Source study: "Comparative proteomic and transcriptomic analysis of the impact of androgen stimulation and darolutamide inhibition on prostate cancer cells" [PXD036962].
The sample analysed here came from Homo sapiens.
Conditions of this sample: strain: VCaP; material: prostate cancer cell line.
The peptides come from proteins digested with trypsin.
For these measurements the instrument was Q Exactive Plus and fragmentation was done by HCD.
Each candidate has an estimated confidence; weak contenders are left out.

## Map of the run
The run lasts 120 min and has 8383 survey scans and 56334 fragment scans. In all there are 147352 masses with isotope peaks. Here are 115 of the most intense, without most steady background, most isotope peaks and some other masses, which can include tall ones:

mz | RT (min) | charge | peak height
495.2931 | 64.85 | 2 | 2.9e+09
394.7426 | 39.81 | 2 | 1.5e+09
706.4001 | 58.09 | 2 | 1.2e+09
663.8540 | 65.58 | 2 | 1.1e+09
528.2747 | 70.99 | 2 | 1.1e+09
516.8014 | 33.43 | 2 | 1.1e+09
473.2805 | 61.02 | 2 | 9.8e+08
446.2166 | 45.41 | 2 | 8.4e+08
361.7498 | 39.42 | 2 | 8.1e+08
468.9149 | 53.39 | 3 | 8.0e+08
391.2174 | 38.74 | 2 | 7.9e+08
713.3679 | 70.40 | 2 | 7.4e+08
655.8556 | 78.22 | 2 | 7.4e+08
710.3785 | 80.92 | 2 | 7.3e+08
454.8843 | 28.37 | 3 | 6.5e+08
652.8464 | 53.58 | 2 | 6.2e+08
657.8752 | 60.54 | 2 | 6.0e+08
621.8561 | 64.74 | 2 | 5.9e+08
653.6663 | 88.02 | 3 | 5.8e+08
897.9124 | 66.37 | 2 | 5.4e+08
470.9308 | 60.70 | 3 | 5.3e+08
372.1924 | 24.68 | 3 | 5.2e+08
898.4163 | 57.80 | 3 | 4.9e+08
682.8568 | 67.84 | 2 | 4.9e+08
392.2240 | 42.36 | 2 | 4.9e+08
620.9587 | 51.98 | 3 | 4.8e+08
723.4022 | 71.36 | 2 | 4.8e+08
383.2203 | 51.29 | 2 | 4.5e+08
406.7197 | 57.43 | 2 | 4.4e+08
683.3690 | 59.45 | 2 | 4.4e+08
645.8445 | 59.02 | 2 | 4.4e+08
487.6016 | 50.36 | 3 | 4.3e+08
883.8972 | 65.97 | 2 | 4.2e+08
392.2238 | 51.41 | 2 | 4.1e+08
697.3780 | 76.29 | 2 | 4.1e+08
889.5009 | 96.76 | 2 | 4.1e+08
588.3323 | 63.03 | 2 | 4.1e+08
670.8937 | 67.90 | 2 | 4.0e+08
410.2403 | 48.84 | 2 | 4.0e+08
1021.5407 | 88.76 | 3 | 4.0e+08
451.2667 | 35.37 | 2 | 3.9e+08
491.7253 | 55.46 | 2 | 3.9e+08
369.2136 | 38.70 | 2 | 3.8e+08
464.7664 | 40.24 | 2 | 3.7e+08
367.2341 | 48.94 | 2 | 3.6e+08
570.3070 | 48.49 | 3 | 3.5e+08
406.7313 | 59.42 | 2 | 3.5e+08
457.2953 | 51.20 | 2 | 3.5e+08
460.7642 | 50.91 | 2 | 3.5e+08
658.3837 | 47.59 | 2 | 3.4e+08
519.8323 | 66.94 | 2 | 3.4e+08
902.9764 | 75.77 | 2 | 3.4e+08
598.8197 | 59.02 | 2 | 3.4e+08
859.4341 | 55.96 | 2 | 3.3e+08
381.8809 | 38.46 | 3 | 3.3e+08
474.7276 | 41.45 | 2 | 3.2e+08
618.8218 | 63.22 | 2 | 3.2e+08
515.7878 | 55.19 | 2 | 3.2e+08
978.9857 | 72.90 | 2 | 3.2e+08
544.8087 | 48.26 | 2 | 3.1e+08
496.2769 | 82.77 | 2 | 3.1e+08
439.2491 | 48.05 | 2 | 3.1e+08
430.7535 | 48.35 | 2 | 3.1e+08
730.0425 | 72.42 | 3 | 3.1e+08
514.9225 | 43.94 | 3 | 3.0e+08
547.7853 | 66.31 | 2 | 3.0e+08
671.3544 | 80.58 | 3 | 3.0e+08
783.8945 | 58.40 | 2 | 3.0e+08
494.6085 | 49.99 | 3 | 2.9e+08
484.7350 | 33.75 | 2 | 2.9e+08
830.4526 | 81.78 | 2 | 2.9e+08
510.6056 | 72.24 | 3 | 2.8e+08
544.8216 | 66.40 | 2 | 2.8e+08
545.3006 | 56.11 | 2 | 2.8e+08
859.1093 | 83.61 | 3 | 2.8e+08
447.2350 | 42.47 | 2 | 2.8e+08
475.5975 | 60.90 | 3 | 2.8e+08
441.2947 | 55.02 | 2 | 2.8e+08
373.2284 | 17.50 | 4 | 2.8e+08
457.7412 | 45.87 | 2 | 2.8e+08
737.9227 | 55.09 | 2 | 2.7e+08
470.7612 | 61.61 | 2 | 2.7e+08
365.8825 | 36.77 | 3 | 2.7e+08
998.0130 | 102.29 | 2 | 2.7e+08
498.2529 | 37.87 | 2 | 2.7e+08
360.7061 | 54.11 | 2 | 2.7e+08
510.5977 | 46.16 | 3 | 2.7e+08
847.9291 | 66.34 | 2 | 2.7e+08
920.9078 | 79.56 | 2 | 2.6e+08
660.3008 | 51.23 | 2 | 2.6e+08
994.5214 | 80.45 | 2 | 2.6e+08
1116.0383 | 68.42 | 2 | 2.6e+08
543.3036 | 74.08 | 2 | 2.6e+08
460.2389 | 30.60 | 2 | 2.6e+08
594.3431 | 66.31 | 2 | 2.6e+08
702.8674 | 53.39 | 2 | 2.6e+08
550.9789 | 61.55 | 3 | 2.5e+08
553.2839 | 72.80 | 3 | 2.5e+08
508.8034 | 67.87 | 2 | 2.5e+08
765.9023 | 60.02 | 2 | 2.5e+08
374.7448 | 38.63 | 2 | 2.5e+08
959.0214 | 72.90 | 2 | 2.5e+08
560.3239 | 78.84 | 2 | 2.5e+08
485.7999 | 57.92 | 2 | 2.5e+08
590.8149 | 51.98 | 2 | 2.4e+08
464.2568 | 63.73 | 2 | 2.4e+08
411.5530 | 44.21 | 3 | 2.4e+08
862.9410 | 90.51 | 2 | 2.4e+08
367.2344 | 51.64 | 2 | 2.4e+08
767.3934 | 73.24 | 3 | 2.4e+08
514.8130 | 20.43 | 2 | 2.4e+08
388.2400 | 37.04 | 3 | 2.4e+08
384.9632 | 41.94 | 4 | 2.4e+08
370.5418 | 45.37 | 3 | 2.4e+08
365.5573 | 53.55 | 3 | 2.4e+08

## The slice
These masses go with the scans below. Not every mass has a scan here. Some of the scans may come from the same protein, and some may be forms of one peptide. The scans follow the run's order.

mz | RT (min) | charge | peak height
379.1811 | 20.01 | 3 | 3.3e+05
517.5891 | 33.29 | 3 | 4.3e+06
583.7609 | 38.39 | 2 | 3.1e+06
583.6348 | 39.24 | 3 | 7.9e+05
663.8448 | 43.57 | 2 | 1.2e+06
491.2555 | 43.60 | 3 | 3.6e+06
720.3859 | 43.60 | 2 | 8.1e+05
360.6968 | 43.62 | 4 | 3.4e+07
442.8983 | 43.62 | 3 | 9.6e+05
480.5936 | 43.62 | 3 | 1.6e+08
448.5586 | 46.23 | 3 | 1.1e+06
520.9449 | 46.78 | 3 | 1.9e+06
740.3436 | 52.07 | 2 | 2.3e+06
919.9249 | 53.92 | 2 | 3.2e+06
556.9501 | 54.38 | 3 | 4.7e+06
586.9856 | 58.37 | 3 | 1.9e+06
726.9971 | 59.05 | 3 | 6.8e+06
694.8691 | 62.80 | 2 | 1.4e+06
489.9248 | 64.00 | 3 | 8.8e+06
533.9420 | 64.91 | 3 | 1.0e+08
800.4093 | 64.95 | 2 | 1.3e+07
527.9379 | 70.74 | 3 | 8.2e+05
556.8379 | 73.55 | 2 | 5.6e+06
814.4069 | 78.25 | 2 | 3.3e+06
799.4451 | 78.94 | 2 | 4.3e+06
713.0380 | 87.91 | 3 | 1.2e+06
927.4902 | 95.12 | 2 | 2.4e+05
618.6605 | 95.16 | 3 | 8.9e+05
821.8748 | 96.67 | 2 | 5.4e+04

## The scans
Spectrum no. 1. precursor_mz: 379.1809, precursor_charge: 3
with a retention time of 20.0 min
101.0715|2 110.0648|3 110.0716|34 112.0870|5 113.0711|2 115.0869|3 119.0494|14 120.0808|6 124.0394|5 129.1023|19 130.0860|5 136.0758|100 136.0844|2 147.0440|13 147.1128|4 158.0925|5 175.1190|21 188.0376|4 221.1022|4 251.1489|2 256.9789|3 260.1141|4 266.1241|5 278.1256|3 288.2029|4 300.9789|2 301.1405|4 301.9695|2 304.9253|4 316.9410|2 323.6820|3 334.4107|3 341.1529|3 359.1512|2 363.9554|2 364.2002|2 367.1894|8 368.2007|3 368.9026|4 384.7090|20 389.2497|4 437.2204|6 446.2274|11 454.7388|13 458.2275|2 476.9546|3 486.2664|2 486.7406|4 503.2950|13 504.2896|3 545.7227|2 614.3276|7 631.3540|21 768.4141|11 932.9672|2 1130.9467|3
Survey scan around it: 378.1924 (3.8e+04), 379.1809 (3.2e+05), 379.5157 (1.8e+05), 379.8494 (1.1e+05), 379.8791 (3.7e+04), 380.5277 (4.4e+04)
Fragment assignments: y1 175.1190, y2 288.2029, y3 389.2497, y4 503.2950, y5 631.3540, y6 768.4141, y6²⁺ 384.7090, y7²⁺ 458.2275, y8²⁺ 486.7406, y1-NH3 158.0925, y4-NH3 486.2664, y5-NH3 614.3276, y8-CH4SO²⁺ 454.7388, HQ internal 266.1241, imm. Q 101.0715, imm. H 110.0716, imm. R-NH3 112.0870, imm. Y 136.0758
Possible identities: {"YGM(ox)HQNTLR": 0.99}
Protein: 60S ribosomal export protein NMD3 (NMD3, Q96D46)

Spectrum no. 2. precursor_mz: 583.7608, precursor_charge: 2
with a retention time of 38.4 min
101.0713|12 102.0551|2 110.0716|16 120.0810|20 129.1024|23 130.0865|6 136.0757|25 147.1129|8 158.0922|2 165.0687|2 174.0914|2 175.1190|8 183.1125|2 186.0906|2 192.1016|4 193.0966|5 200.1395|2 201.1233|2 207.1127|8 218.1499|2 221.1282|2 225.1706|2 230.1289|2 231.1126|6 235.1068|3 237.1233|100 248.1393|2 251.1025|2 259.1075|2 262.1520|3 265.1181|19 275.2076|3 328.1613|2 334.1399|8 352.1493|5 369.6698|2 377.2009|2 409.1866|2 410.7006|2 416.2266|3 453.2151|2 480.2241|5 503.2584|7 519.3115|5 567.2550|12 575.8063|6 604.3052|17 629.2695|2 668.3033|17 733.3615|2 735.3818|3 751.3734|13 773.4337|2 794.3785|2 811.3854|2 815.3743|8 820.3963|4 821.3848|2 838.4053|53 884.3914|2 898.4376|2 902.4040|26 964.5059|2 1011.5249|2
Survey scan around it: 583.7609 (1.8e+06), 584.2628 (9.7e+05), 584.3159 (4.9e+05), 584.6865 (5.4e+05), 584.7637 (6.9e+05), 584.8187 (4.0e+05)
Fragment assignments: y1 175.1190, y2 262.1520, y3 409.1866, y4 480.2241, y5 567.2550, y6 668.3033, y7 815.3743, y8 902.4040, b2 265.1181, b3 352.1493, y1-NH3 158.0922, y4-CH4SO 416.2266, y5-CH4SO 503.2584, y6-CH4SO 604.3052, y7-CH4SO 751.3734, y8-CH4SO 838.4053, y8-H2O 884.3914, b3-H2O 334.1399, a2 237.1233, SF-CO internal 207.1127, SF internal 235.1068, YS internal 251.1025, imm. F 120.0810, imm. Y 136.0757
Possible identities: {"TYSFTSAM(ox)SR": 0.99}
Protein: Ral GTPase-activating protein subunit alpha-2 (RALGAPA2, Q2PPJ7)

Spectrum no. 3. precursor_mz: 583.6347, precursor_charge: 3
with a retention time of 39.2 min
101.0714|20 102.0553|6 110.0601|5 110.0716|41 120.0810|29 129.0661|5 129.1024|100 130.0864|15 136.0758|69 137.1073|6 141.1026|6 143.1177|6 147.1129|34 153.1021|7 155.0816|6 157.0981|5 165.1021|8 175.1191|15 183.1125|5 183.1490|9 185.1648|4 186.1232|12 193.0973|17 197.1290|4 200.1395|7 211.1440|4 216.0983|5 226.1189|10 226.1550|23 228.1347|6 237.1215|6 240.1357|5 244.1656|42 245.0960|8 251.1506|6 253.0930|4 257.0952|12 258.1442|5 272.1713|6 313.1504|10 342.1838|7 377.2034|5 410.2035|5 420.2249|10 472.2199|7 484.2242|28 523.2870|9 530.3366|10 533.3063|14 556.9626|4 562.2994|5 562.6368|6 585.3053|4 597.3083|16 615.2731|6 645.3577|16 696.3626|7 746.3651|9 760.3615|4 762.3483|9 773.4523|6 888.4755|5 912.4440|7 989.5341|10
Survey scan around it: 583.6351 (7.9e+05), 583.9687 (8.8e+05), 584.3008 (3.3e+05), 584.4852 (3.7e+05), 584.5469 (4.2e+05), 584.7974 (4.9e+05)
Fragment assignments: none
Possible identities: no reliable match

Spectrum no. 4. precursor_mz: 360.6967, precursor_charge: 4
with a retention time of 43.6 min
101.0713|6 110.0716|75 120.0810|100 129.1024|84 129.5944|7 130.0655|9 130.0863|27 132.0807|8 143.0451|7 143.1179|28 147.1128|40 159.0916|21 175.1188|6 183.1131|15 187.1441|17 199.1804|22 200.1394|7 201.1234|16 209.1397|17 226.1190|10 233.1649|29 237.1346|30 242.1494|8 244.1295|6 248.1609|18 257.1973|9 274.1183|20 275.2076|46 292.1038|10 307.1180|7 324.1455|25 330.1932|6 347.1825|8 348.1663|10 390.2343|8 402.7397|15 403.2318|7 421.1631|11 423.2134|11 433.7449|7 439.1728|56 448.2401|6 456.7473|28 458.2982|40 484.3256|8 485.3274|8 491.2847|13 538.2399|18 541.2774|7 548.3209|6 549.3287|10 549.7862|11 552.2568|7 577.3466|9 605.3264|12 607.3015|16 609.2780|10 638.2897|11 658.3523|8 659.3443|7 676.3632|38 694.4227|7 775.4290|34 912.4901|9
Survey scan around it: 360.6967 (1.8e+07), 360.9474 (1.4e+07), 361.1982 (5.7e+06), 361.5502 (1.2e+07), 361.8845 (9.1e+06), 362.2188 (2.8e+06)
Fragment assignments: y1 147.1128, y2 275.2076, y3 390.2343, y4 491.2847, y5 605.3264, y6 676.3632, y7 775.4290, y8 912.4901, y8²⁺ 456.7473, y9²⁺ 549.7862, y10²⁺ 607.3015, y1-H2O 129.1024, y1-NH3 130.0863, y2-H2O 257.1973, y2-NH3²⁺ 129.5944, y6-H2O 658.3523, y8-NH3²⁺ 448.2401, y9-NH3²⁺ 541.2774, a2 199.1804, WHV internal 423.2134, DWH internal 439.1728, DWHV internal 538.2399, LDWH internal 552.2568, imm. H 110.0716, imm. W 159.0916
Possible identities: {"ILDWHVANTDKK": 0.99}
Protein: Transaldolase (TALDO1, P37837)

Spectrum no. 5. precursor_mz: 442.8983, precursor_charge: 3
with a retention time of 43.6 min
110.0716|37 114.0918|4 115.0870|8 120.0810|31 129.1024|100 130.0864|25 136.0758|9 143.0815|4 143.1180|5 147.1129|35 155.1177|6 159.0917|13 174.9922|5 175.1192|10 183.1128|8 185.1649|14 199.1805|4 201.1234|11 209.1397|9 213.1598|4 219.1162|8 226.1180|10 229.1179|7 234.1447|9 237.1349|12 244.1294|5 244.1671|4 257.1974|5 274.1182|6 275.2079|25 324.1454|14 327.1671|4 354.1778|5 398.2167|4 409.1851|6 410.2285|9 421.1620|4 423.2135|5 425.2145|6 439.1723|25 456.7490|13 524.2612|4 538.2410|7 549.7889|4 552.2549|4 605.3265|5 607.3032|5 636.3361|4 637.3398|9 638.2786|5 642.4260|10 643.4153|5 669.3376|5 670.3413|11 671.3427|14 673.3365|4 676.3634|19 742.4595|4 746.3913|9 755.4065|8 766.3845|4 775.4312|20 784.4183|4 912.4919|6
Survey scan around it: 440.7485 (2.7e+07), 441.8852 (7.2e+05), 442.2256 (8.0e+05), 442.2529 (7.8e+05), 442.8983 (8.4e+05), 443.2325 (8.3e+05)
Compared with scan 4, the neutral mass is about 113.08 Da lighter. The two peak together, so the shorter may have broken off the longer in the ion source. The peaks in common include that scan's y2, y5, y6, y7, y8, y8²⁺, y9²⁺ and y10²⁺.
Fragment assignments: y1 147.1129, y2 275.2079, y5 605.3265, y6 676.3634, y7 775.4312, y8 912.4919, y8²⁺ 456.7490, y9²⁺ 549.7889, y10²⁺ 607.3032, b2 229.1179, b4 552.2549, y1-H2O 129.1024, y1-NH3 130.0864, y2-H2O 257.1974, a2 201.1234, a4 524.2612, WHV internal 423.2135, DWH internal 439.1723, DWHV internal 538.2410, imm. H 110.0716, imm. W 159.0917
Possible identities: {"LDWHVANTDKK": 0.99}
Protein: Transaldolase (TALDO1, P37837)

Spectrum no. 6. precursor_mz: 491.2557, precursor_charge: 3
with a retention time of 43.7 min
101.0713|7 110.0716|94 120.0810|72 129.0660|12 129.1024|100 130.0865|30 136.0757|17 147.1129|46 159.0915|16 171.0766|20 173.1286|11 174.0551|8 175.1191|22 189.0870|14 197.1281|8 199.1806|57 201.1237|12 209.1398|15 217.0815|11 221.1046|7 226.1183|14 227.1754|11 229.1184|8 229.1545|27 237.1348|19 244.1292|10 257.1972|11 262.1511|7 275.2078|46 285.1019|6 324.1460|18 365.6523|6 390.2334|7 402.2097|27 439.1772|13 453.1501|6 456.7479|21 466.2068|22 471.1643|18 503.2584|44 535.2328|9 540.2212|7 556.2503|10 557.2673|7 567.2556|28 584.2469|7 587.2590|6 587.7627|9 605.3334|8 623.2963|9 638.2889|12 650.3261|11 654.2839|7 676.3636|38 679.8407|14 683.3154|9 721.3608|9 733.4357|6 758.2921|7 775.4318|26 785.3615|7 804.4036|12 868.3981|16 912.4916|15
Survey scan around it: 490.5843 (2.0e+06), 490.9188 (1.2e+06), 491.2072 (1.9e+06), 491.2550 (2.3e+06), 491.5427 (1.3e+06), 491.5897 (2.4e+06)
Compared with scan 4, this peptide measures about 31.99 Da heavier. Recurring here: that scan's y1, y2, y3, y6, y7, y8 and y8²⁺. Shifted by that mass, divided by the ion's charge: scan 4's y10²⁺ to 623.2963.
Fragment assignments: y1 147.1129, y2 275.2078, y3 390.2334, y6 676.3636, y7 775.4318, y8 912.4916, y8²⁺ 456.7479, y10²⁺ 623.2963, y11²⁺ 679.8407, b2 227.1754, y1-H2O 129.1024, y1-NH3 130.0865, y2-H2O 257.1972, y9-NH3²⁺ 557.2673, a2 199.1806, DW(diox)H internal 471.1643, LDW(diox)H internal 584.2469, imm. H 110.0716, imm. W 159.0915
Possible identities: {"ILDW(diox)HVANTDKK": 0.90}
Protein: Transaldolase (TALDO1, P37837)

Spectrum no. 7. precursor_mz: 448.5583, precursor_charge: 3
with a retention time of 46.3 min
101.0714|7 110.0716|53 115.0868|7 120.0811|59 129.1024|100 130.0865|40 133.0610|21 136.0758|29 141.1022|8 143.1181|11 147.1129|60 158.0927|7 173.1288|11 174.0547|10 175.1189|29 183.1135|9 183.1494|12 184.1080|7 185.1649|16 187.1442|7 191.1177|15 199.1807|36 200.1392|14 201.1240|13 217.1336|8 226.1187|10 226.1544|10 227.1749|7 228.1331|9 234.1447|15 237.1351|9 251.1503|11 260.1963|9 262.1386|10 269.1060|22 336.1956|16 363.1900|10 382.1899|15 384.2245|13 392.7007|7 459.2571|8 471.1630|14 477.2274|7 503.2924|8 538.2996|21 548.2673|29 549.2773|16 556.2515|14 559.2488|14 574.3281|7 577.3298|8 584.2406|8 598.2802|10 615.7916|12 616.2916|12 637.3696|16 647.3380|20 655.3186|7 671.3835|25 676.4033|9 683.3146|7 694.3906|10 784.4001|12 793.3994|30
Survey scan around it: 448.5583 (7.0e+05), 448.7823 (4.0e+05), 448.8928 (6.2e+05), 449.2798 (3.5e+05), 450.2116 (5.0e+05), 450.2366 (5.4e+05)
Against scan 6, the neutral mass is about 128.09 Da lighter. The peaks in common include that scan's b2 and y1. Moved by the same mass, divided by the ion's charge: scan 6's y3 to 262.1386 (y2 here), y6 to 548.2673 (y5 here), y7 to 647.3380 (y6 here), y8 to 784.4001 (y7 here), y8²⁺ to 392.7007 (y7²⁺ here).
Fragment assignments: y1 147.1129, y2 262.1386, y3 363.1900, y4 477.2274, y5 548.2673, y6 647.3380, y7 784.4001, y7²⁺ 392.7007, y9²⁺ 559.2488, y10²⁺ 615.7916, b2 227.1749, y1-H2O 129.1024, y1-NH3 130.0865, a2 199.1807, DW(diox)H internal 471.1630, imm. H 110.0716, y10²⁺ isotope 616.2916
Possible identities: {"ILDW(diox)HVANTDK": 0.90}
Protein: Transaldolase (TALDO1, P37837)

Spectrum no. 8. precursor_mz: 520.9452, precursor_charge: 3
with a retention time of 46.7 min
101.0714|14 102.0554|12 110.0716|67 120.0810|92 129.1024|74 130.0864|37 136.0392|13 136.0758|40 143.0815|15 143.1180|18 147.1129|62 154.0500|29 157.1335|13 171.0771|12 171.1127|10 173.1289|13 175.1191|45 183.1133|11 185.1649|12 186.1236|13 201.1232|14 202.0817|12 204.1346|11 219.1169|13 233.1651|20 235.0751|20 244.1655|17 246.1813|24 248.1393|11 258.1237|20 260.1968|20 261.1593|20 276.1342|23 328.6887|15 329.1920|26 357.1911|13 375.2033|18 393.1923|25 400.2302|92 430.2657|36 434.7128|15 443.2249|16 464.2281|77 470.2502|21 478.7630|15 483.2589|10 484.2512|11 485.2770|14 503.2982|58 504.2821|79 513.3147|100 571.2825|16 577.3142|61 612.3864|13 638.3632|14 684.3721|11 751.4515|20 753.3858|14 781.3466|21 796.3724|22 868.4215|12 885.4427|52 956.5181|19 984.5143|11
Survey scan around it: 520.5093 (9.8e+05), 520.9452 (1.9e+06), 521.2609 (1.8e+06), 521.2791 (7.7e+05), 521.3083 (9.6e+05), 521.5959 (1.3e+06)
Fragment assignments: y1 175.1191, y3 393.1923, y4 464.2281, y5 577.3142, b5²⁺ 328.6887, b7 885.4427, b7²⁺ 443.2249, b8 984.5143, y3-CH4SO 329.1920, y4-CH4SO 400.2302, y5-CH4SO 513.3147, y6-CH4SO 612.3864, b5-H2O 638.3632, b6-H2O 753.3858, b7-NH3 868.4215, b7-NH3²⁺ 434.7128, b8-NH3²⁺ 484.2512, a8 956.5181, imm. E 102.0554
Possible identities: {"KREELS(fo)NVLAAM(ox)R": 0.35, "K(fo)REELSNVLAAM(ox)R": 0.25, "(fo)-KREELSNVLAAM(ox)R": 0.05, "another sequence or form": 0.35}
Protein: Large ribosomal subunit protein eL36 (RPL36, Q9Y3U8), if the peptide is right

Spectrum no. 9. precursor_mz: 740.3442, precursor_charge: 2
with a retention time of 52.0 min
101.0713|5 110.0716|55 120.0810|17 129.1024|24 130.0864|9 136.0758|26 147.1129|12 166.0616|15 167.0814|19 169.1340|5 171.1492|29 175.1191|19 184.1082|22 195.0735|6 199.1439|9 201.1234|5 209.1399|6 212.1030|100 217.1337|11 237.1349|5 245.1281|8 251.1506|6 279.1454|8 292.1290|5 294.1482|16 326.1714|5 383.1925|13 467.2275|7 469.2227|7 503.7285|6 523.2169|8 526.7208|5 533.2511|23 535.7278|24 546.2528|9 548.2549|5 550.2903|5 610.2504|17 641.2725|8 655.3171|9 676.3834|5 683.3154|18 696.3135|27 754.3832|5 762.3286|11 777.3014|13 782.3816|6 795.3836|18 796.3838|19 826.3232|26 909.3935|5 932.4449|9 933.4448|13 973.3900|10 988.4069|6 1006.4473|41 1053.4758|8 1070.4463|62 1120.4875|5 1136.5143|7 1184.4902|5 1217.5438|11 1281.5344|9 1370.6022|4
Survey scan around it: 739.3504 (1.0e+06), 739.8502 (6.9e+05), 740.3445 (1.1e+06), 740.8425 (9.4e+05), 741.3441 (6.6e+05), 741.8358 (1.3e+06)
Fragment assignments: y1 147.1129, y2 294.1482, y5 523.2169, y6 610.2504, y8 826.3232, y9 973.3900, y10 1070.4463, y10²⁺ 535.7278, y11 1184.4902, y12 1281.5344, y12²⁺ 641.2725, b2 199.1439, y1-H2O 129.1024, y1-NH3 130.0864, y6-CH4SO 546.2528, y8-CH4SO 762.3286, y9-CH4SO 909.3935, y10-CH4SO 1006.4473, y10-CH4SO²⁺ 503.7285, y10-H2O²⁺ 526.7208, y11-CH4SO 1120.4875, y12-CH4SO 1217.5438, a2 171.1492, imm. F 120.0810
Possible identities: {"VVPNPFSESGGDM(ox)K": 0.99}
Protein: DNA ligase 3 (LIG3, P49916)

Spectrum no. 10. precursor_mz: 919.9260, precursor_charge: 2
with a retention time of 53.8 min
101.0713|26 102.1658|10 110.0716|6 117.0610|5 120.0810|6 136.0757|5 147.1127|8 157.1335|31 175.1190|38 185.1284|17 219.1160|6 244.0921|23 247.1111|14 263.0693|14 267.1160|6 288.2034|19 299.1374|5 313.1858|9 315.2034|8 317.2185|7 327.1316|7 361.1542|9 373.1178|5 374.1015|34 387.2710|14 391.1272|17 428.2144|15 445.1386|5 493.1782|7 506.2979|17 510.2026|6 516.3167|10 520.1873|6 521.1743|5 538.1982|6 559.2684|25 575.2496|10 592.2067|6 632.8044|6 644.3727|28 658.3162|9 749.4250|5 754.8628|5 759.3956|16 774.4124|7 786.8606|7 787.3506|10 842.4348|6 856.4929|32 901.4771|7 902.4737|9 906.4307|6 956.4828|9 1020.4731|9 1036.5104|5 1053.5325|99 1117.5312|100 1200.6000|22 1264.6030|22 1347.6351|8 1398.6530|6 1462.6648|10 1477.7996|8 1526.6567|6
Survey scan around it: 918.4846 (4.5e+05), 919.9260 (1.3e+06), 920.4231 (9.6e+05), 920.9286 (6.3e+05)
Fragment assignments: y1 175.1190, y2 288.2034, y3 387.2710, y4 516.3167, y5 644.3727, y6 759.3956, y7 906.4307, y8 1020.4731, y9 1117.5312, y9²⁺ 559.2684, y10 1264.6030, y10²⁺ 632.8044, y12 1526.6567, b2 185.1284, b3 313.1858, b4 428.2144, b5 575.2496, y7-CH4SO 842.4348, y8-CH4SO 956.4828, y9-CH4SO 1053.5325, y10-CH4SO 1200.6000, y11-CH4SO 1347.6351, y12-CH4SO 1462.6648, b6-CH4SO 658.3162, a2 157.1335, QD internal 244.0921, DM(ox) internal 263.0693, QDM(ox) internal 391.1272, QDM(ox)F internal 538.1982, imm. Q 101.0713, imm. F 120.0810
Possible identities: {"AIQDM(ox)FPNM(ox)DQEVIR": 0.99}
Protein: Toll-interacting protein (TOLLIP, Q9H0E2)

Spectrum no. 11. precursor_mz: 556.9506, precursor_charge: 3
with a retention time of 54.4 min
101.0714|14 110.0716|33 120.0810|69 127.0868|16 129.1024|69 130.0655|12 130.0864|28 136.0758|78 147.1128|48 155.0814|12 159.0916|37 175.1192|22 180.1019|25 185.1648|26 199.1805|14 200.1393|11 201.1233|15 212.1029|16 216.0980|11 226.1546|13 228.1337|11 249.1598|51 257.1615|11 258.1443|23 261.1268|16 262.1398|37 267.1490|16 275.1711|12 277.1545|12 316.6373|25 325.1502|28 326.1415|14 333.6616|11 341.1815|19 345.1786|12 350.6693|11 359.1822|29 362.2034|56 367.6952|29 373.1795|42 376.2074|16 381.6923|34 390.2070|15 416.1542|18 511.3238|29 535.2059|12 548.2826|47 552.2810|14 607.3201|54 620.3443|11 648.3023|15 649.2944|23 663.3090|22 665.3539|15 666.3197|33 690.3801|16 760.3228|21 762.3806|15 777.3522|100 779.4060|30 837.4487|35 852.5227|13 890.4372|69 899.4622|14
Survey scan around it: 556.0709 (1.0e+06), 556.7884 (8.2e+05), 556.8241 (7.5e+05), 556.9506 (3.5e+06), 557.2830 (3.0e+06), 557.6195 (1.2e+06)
Fragment assignments: y1 147.1128, y2 275.1711, y3 362.2034, y4 548.2826, y5 663.3090, y6 777.3522, y7 890.4372, b2 226.1546, b3 341.1815, b5 552.2810, b6 666.3197, b6²⁺ 333.6616, b7 779.4060, b7²⁺ 390.2070, y1-H2O 129.1024, y1-NH3 130.0864, y2-H2O 257.1615, y2-NH3 258.1443, y3-NH3 345.1786, y6-NH3 760.3228, b6-NH3 649.2944, b6-NH3²⁺ 325.1502, b7-NH3 762.3806, b7-NH3²⁺ 381.6923, NL-CO internal 200.1393, PN internal 212.1029, SQ internal 216.0980, NL internal 228.1337, NDW internal 416.1542, imm. Q 101.0714, imm. W 159.0916
Possible identities: {"PKDPNNLLNDWSQK": 0.99}
Protein: 26S proteasome non-ATPase regulatory subunit 12 (PSMD12, O00232)

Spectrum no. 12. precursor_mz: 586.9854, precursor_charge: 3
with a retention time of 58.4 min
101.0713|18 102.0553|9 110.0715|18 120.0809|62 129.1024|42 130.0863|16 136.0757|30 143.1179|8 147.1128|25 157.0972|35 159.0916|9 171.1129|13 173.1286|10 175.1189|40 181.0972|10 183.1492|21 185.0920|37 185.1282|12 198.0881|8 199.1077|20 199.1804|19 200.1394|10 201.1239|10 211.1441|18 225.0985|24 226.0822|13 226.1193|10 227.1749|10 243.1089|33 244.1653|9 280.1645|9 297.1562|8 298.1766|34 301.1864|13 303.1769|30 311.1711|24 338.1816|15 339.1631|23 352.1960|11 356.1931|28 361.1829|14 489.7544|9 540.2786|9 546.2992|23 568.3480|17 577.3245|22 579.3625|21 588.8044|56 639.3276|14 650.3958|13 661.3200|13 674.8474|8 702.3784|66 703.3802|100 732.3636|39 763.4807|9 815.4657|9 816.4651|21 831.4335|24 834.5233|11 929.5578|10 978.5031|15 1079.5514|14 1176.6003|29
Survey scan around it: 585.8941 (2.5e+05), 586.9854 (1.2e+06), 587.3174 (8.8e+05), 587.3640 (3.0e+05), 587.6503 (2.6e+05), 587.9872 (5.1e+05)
Fragment assignments: y1 175.1189, y3 303.1769, y5 546.2992, y6 661.3200, y7 732.3636, y8 831.4335, y9 978.5031, y9²⁺ 489.7544, y10 1079.5514, y10²⁺ 540.2786, y11 1176.6003, y11²⁺ 588.8044, y12²⁺ 639.3276, y13²⁺ 674.8474, b2 185.0920, b3 298.1766, b3-H2O 280.1645, a2 157.0972, imm. F 120.0809
Possible identities: {"SPLIATPTFVADKDGAR": 0.99}
Protein: Nuclear receptor subfamily 2 group C member 2 (NR2C2, P49116)

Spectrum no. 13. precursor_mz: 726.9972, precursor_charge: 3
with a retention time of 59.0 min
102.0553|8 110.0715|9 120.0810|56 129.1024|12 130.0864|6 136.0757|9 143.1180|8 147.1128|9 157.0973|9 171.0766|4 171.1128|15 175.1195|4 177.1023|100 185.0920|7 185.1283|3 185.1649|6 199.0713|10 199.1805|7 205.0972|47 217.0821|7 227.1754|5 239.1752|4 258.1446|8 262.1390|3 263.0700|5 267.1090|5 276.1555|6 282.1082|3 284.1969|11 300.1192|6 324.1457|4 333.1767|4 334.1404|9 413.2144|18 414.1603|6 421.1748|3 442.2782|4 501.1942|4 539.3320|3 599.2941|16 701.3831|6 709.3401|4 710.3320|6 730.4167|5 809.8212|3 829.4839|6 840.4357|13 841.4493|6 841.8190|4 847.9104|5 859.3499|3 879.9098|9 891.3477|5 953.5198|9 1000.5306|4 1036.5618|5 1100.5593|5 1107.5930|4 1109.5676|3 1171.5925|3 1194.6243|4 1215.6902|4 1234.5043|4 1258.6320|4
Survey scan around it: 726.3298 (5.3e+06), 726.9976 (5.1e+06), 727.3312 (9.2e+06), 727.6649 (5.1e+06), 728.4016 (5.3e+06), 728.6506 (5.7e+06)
Fragment assignments: y1 147.1128, y2 276.1555, y3 413.2144, y4 599.2941, y6 840.4357, y7 953.5198, y8 1100.5593, y9 1171.5925, y10 1258.6320, y15²⁺ 879.9098, b2 205.0972, b3 334.1404, b4 421.1748, y1-H2O 129.1024, y1-NH3 130.0864, y2-H2O 258.1446, y5-H2O 709.3401, y5-NH3 710.3320, y8-CH4SO 1036.5618, y9-CH4SO 1107.5930, y10-CH4SO 1194.6243, y15-CH4SO²⁺ 847.9104, a2 177.1023, SP-CO internal 157.0973, SP internal 185.0920, ES-H2O internal 199.0713, LL-CO internal 199.1805, ES internal 217.0821, LL internal 227.1754, HE internal 267.1090, PSD-H2O internal 282.1082, PSD internal 300.1192, WH internal 324.1457, PSDN internal 414.1603, PSDNS internal 501.1942, imm. E 102.0553, imm. H 110.0715, imm. F 120.0810
Possible identities: {"GFESPSDNSSAM(ox)LLQWHEK": 0.99}
Protein: Actin-related protein 2/3 complex subunit 5 (ARPC5, O15511)

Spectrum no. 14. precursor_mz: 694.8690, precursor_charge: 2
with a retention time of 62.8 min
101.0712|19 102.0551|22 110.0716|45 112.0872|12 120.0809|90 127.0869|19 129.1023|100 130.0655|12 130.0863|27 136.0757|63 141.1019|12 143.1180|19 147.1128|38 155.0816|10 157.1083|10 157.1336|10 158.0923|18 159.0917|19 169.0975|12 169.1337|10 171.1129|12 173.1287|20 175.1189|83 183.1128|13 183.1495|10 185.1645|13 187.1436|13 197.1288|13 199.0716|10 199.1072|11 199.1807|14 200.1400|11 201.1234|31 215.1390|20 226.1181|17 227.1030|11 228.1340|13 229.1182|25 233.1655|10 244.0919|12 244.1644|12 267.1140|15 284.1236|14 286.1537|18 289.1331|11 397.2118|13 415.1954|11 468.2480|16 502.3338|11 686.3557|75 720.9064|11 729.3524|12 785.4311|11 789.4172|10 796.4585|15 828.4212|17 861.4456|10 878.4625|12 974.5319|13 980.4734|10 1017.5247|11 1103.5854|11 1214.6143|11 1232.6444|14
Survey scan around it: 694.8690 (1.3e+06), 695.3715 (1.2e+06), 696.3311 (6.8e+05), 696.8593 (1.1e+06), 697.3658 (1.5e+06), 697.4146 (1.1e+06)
Fragment assignments: y1 175.1189, y8 861.4456, y9 974.5319, y10 1103.5854, y11 1232.6444, b2 286.1537, b3 415.1954, b6 729.3524, b7 828.4212, b11 1214.6143, y1-H2O 157.1083, y1-NH3 158.0923, y2-NH3 289.1331, p-NH3²⁺ 686.3557, imm. E 102.0551, imm. R-NH3 112.0872
Possible identities: {"REELSNVLAAMR": 0.99}
Protein: Large ribosomal subunit protein eL36 (RPL36, Q9Y3U8)

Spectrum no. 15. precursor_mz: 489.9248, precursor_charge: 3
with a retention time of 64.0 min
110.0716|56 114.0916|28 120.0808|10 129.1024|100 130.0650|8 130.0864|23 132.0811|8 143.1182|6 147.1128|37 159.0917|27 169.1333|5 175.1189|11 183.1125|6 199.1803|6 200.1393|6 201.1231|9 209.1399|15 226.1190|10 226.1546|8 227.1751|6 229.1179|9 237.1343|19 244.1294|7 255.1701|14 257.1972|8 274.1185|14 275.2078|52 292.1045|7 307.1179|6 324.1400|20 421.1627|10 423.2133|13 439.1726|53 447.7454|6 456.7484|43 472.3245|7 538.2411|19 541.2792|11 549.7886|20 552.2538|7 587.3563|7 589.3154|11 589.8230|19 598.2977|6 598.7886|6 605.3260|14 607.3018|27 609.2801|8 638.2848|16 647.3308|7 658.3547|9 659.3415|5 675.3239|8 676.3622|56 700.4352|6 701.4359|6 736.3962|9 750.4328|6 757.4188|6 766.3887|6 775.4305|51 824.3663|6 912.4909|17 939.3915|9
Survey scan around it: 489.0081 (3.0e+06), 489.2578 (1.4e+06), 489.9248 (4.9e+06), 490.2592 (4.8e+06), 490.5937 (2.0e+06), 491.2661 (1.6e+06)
Compared with scan 4, this peptide measures about 27.99 Da heavier. The peaks in common include scan 4's y2, y5, y6, y7, y8, y8²⁺, y9²⁺ and y10²⁺.
Fragment assignments: y1 147.1128, y2 275.2078, y5 605.3260, y6 676.3622, y7 775.4305, y8 912.4909, y8²⁺ 456.7484, y9²⁺ 549.7886, y10²⁺ 607.3018, b2 255.1701, y1-H2O 129.1024, y1-NH3 130.0864, y2-H2O 257.1972, y6-H2O 658.3547, y6-NH3 659.3415, y7-H2O 757.4188, y8-H2O²⁺ 447.7454, y9-NH3²⁺ 541.2792, y10-H2O²⁺ 598.2977, y10-NH3²⁺ 598.7886, b5-H2O 675.3239, a1 114.0916, a2 227.1751, LD-CO internal 201.1231, HV-CO internal 209.1399, LD internal 229.1179, HV internal 237.1343, DK internal 244.1294, WHV internal 423.2133, DWH internal 439.1726, DWHV internal 538.2411, LDWH internal 552.2538, imm. H 110.0716, imm. W 159.0917
Possible identities: {"(fo)-ILDWHVANTDKK": 0.80, "another sequence or form": 0.20}
Protein: Transaldolase (TALDO1, P37837), if the peptide is right

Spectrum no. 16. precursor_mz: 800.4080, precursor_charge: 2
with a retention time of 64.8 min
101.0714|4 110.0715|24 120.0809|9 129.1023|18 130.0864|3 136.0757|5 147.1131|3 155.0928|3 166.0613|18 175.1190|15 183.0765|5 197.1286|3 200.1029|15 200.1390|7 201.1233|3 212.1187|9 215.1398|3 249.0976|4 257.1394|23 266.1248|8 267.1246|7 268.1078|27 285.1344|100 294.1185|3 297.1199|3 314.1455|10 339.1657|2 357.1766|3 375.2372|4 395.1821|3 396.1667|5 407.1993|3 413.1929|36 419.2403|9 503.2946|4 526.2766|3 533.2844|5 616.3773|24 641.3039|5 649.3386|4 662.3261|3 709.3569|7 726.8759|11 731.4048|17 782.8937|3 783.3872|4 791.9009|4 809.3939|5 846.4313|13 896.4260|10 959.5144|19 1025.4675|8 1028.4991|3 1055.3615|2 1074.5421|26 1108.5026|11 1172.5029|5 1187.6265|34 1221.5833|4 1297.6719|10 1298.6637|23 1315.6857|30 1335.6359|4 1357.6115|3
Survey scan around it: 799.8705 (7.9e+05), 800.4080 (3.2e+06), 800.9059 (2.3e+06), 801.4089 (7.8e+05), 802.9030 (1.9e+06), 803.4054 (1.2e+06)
Fragment assignments: y1 175.1190, y3 375.2372, y4 503.2946, y5 616.3773, y6 731.4048, y7 846.4313, y8 959.5144, y9 1074.5421, y10 1187.6265, y11 1315.6857, y12²⁺ 726.8759, b2 285.1344, b3 413.1929, b4 526.2766, b5 641.3039, y11-H2O 1297.6719, y11-NH3 1298.6637, y11-H2O²⁺ 649.3386, b2-H2O 267.1246, b3-H2O 395.1821, b3-NH3 396.1667, a2 257.1394, p-NH3²⁺ 791.9009, SI internal 201.1233, HQ internal 266.1248, QLD internal 357.1766, imm. Q 101.0714, imm. H 110.0715, imm. F 120.0809
Possible identities: {"FHQLDIDDLQSIR": 0.99}
Protein: Carbonyl reductase [NADPH] 1 (CBR1, P16152) (or a close relative)
Looks chimeric with: AQNIM(ox)ESFENPFR (2+, m/z 799.87): b2 200.1029, b3 314.1455, y3 419.2403, y4 533.2844, y5 662.3261, y6 809.3939, y7 896.4260, y8 1025.4675, y9 1172.5029

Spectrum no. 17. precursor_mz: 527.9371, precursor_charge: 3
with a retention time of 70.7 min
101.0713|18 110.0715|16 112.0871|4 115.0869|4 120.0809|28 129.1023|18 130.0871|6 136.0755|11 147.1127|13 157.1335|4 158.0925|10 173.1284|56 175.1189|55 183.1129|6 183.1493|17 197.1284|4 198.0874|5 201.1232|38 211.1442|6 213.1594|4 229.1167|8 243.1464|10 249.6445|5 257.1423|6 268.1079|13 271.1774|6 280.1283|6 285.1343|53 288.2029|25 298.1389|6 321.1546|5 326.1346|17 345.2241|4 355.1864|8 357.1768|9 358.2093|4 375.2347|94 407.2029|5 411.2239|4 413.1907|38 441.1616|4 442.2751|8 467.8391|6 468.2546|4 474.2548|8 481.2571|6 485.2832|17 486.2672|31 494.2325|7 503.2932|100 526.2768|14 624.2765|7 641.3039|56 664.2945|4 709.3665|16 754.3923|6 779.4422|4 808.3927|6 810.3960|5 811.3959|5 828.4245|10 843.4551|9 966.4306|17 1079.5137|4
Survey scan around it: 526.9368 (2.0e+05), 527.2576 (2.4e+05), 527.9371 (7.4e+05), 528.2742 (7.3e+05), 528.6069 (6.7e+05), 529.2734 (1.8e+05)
Fragment assignments: y1 175.1189, y2 288.2029, y3 375.2347, y4 503.2932, y7 828.4245, b2 285.1343, b3 413.1907, b4 526.2768, b5 641.3039, b5²⁺ 321.1546, b6 754.3923, b8 966.4306, b9 1079.5137, y1-NH3 158.0925, y2-NH3 271.1774, y3-NH3 358.2093, y4-H2O 485.2832, y4-NH3 486.2672, y4-H2O²⁺ 243.1464, y7-NH3 811.3959, b5-NH3 624.2765, a2 257.1423, SI-CO internal 173.1284, SI-H2O internal 183.1129, SI internal 201.1232, LD internal 229.1167, DID(-h2o) internal 326.1346, QLD internal 357.1768, DID(-h2o)D internal 441.1616, HQLD internal 494.2325, imm. Q 101.0713, imm. H 110.0715, imm. R-NH3 112.0871, imm. F 120.0809
Possible identities: {"FHQLDID(-h2o)DLQSIR": 0.45, "FHQLDIDD(-h2o)LQSIR": 0.45}
Protein: Carbonyl reductase [NADPH] 1 (CBR1, P16152) (or a close relative)

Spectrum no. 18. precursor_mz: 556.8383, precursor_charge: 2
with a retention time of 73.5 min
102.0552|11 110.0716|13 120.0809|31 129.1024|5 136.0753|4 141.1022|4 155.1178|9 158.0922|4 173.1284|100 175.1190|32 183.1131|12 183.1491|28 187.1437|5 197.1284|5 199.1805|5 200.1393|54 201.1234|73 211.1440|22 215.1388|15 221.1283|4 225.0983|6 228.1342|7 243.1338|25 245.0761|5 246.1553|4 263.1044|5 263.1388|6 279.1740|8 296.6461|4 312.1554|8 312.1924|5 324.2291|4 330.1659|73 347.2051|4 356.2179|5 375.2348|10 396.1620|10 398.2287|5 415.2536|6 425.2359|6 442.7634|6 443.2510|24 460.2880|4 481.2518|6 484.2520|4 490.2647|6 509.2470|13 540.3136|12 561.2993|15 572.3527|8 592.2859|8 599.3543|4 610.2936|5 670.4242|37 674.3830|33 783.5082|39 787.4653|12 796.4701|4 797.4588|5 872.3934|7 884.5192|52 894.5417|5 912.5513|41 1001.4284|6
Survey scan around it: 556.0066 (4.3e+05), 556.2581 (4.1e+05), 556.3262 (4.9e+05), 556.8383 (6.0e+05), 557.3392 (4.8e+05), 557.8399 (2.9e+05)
Fragment assignments: y1 175.1190, y2 246.1553, y3 347.2051, y4 460.2880, y5²⁺ 279.1740, y6 670.4242, y7 783.5082, y8 912.5513, b2 201.1234, b3 330.1659, b4 443.2510, y1-NH3 158.0922, y5-NH3 540.3136, y8-H2O 894.5417, b2-H2O 183.1131, b3-H2O 312.1554, b4-H2O 425.2359, a2 173.1284, a4 415.2536, IP-CO internal 183.1491, LT-CO internal 187.1437, LT-H2O internal 197.1284, IP internal 211.1440, LT internal 215.1388, LE internal 243.1338, PLT internal 312.1924, LIP internal 324.2291, LEL internal 356.2179, imm. E 102.0552
Possible identities: {"SLELIPLTAR": 0.99}
Protein: Ral GTPase-activating protein subunit alpha-2 (RALGAPA2, Q2PPJ7)

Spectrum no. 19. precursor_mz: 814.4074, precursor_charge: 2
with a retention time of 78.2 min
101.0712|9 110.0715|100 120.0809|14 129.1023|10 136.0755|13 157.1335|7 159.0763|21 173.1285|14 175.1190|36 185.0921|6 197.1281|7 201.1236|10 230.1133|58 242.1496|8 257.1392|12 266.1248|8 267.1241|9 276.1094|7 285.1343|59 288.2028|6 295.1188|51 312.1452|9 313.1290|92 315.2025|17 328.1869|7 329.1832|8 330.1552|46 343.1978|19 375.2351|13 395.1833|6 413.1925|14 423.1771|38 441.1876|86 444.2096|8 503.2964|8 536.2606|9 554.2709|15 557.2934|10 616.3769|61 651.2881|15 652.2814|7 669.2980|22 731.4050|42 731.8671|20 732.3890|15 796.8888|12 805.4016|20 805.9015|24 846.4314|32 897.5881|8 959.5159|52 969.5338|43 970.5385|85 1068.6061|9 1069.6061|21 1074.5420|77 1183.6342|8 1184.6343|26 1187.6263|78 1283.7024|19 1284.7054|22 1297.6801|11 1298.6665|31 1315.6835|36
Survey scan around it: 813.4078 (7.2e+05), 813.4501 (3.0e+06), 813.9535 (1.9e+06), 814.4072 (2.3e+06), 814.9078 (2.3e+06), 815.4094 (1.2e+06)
Against scan 16, the neutral mass is about 28.00 Da heavier. The peaks in common include scan 16's y4, y5, y6, y7, y8, y9, y10 and y11. Shifted by that mass: scan 16's b2 to 313.1290, b3 to 441.1876, b4 to 554.2709, b5 to 669.2980.
Fragment assignments: y1 175.1190, y2 288.2028, y3 375.2351, y4 503.2964, y5 616.3769, y6 731.4050, y7 846.4314, y8 959.5159, y9 1074.5420, y10 1187.6263, y11 1315.6835, b2 313.1290, b3 441.1876, b4 554.2709, b5 669.2980, y11-H2O 1297.6801, y11-NH3 1298.6665, b2-H2O 295.1188, b3-H2O 423.1771, b4-H2O 536.2606, b5-H2O 651.2881, a2 285.1343, a3 413.1925, p-H2O²⁺ 805.4016, p-NH3²⁺ 805.9015, SI-CO internal 173.1285, SI internal 201.1236, QL internal 242.1496, HQ internal 266.1248, LQS internal 329.1832, DLQS internal 444.2096, imm. Q 101.0712, imm. H 110.0715, imm. F 120.0809
Possible identities: {"(fo)-FHQLDIDDLQSIR": 0.85, "another sequence or form": 0.15}
Protein: Carbonyl reductase [NADPH] 1 (CBR1, P16152) (or a close relative)

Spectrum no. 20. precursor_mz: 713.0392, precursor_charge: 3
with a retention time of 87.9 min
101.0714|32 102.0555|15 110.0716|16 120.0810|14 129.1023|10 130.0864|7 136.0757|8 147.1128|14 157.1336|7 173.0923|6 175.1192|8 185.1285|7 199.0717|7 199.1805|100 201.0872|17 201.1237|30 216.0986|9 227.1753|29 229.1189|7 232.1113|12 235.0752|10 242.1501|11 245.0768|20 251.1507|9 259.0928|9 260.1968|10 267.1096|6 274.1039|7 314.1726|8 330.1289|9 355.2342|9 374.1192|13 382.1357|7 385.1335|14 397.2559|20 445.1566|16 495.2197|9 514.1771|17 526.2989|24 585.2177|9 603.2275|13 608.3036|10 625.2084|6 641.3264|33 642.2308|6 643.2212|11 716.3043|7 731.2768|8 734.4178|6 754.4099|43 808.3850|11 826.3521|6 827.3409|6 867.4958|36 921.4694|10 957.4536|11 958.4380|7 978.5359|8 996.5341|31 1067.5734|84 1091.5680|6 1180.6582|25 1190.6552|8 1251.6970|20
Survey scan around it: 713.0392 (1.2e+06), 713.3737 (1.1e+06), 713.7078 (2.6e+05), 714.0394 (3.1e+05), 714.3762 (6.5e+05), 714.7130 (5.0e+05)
Fragment assignments: y1 147.1128, y2 260.1968, y3 397.2559, y4 526.2989, y5 641.3264, y6 754.4099, y7 867.4958, y8 996.5341, y9 1067.5734, y10 1180.6582, y11 1251.6970, b2 227.1753, b3 355.2342, b9 957.4536, y1-H2O 129.1023, y1-NH3 130.0864, a2 199.1805, AI-CO internal 157.1336, EA-CO internal 173.0923, AI internal 185.1285, EA internal 201.0872, LD-CO internal 201.1237, QS internal 216.0986, LD internal 229.1189, LQ internal 242.1501, DE internal 245.0768, HL internal 251.1507, EE internal 259.0928, EH internal 267.1096, SAD internal 274.1039, EAI internal 314.1726, EEA internal 330.1289, DEE internal 374.1192, DEH internal 382.1357, ADEE internal 445.1566, LDEH internal 495.2197, imm. Q 101.0714, imm. E 102.0555, imm. H 110.0716
Possible identities: {"LLQSADEEAIAELLDEHLK": 0.99}
Protein: Peptide chain release factor 1, mitochondrial (MTRF1, O75570)

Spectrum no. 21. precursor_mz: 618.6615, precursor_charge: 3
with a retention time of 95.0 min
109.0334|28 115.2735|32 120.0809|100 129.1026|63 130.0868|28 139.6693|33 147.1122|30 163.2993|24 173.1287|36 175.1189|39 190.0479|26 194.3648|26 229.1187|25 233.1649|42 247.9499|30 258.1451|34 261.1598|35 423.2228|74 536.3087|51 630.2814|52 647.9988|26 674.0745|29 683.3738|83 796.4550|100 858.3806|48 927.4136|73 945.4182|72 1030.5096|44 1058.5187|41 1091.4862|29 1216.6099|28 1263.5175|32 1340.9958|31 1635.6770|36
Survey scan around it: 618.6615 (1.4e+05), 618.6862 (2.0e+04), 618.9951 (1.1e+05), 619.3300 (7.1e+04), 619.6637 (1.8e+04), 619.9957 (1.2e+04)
Fragment assignments: y1 147.1122, y3 423.2228, y4 536.3087, y5 683.3738, y6 796.4550, b5 630.2814, b7 858.3806, b8 945.4182, b9 1058.5187, y1-H2O 129.1026, y1-NH3 130.0868, y2-H2O 258.1451, b8-H2O 927.4136, a9 1030.5096, LD internal 229.1187, LF-CO internal 233.1649, LF internal 261.1598, imm. F 120.0809
Possible identities: {"SQREELDSILFLFEK": 0.99}
Protein: Ral GTPase-activating protein subunit alpha-2 (RALGAPA2, Q2PPJ7)

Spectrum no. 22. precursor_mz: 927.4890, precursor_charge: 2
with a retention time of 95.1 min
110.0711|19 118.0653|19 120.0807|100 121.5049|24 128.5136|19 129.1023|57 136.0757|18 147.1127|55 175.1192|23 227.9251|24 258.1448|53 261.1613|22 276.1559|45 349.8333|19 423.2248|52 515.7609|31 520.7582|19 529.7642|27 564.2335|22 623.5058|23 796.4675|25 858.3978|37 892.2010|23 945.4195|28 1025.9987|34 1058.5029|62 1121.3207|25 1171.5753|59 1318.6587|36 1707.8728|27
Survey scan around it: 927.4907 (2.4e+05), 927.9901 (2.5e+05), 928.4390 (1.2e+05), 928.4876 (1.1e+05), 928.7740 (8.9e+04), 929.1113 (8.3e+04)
Same neutral mass as scan 21, in a different charge state and at about the same time. Shared peaks include that scan's b7, b8, b9, y1, y3 and y6.
Fragment assignments: y1 147.1127, y2 276.1559, y3 423.2248, y6 796.4675, b7 858.3978, b8 945.4195, b9 1058.5029, b9²⁺ 529.7642, b10 1171.5753, b11 1318.6587, b14 1707.8728, y1-H2O 129.1023, y2-H2O 258.1448, b9-H2O²⁺ 520.7582, LF internal 261.1613, imm. F 120.0807
Possible identities: {"SQREELDSILFLFEK": 0.99}
Protein: Ral GTPase-activating protein subunit alpha-2 (RALGAPA2, Q2PPJ7)

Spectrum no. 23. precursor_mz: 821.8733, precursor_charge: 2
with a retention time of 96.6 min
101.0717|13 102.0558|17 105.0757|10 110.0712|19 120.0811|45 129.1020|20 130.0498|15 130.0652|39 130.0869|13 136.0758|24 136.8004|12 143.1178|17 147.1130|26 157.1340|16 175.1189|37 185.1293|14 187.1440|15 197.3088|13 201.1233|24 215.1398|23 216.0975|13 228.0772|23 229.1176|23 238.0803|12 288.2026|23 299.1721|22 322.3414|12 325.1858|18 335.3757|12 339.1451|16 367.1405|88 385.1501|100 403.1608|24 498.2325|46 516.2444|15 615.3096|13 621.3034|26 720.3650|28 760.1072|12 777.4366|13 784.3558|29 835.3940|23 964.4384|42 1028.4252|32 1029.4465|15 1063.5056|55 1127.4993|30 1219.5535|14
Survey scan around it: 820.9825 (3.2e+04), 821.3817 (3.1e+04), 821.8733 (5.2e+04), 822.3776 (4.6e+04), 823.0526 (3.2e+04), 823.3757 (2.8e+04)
Fragment assignments: y1 175.1189, y2 288.2026, y5 621.3034, y6 784.3558, y8 1028.4252, y9 1127.4993, b3 403.1608, b4 516.2444, b5 615.3096, y6-CH4SO 720.3650, y7-CH4SO 835.3940, y8-CH4SO 964.4384, y9-CH4SO 1063.5056, b3-H2O 385.1501, b4-H2O 498.2325, imm. E 102.0558, imm. Y 136.0758
Possible identities: {"(fo)-WSTLVEDYGM(ox)ELR": 0.90}
Protein: 26S proteasome non-ATPase regulatory subunit 12 (PSMD12, O00232)

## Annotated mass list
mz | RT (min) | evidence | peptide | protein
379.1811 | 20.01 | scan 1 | YGM(ox)HQNTLR | NMD3
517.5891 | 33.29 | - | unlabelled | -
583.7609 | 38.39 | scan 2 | TYSFTSAM(ox)SR | RALGAPA2
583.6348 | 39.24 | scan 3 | unlabelled | -
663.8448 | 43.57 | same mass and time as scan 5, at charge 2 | LDWHVANTDKK | TALDO1
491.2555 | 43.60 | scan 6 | ILDW(diox)HVANTDKK | TALDO1
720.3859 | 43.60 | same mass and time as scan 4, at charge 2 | ILDWHVANTDKK | TALDO1
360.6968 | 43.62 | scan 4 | ILDWHVANTDKK | TALDO1
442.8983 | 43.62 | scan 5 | LDWHVANTDKK | TALDO1
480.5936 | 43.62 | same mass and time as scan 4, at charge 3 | ILDWHVANTDKK | TALDO1
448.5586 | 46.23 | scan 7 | ILDW(diox)HVANTDK | TALDO1
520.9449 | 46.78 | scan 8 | KREELS(fo)NVLAAM(ox)R (only a guess) | RPL36, if the peptide is right
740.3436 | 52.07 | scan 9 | VVPNPFSESGGDM(ox)K | LIG3
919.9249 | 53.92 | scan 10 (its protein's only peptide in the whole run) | AIQDM(ox)FPNM(ox)DQEVIR | TOLLIP (rests on one peptide)
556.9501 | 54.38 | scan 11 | PKDPNNLLNDWSQK | PSMD12
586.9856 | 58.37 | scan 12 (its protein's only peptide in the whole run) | SPLIATPTFVADKDGAR | NR2C2 (rests on one peptide)
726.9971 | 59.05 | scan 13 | GFESPSDNSSAM(ox)LLQWHEK | ARPC5
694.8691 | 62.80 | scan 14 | REELSNVLAAMR | RPL36
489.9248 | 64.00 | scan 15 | (fo)-ILDWHVANTDKK (uncertain) | TALDO1, if the peptide is right
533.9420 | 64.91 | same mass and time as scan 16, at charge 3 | FHQLDIDDLQSIR | CBR1 (or a close relative)
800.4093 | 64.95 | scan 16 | FHQLDIDDLQSIR | CBR1 (or a close relative)
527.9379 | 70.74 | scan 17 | FHQLDID(-h2o)DLQSIR (site uncertain) | CBR1 (or a close relative)
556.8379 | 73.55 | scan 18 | SLELIPLTAR | RALGAPA2
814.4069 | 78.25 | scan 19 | (fo)-FHQLDIDDLQSIR | CBR1 (or a close relative)
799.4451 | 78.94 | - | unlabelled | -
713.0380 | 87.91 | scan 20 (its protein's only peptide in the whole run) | LLQSADEEAIAELLDEHLK | MTRF1 (rests on one peptide)
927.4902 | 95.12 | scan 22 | SQREELDSILFLFEK | RALGAPA2
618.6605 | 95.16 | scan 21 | SQREELDSILFLFEK | RALGAPA2
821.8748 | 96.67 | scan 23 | (fo)-WSTLVEDYGM(ox)ELR | PSMD12

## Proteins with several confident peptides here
- Scans 2, 18, 21 and 22: 3 peptides of Ral GTPase-activating protein subunit alpha-2 (RALGAPA2, Q2PPJ7). These scans cover residues 77-91, 484-493 and 1367-1376 of its 1873 residues.
- Scans 4, 5, 6 and 7: 3 peptides of Transaldolase (TALDO1, P37837). These scans cover residues 193-204 of its 337 residues. Scan 15 may belong here too.
- Scans 11 and 23: 2 peptides of 26S proteasome non-ATPase regulatory subunit 12 (PSMD12, O00232). These scans cover residues 317-329 and 418-431 of its 456 residues.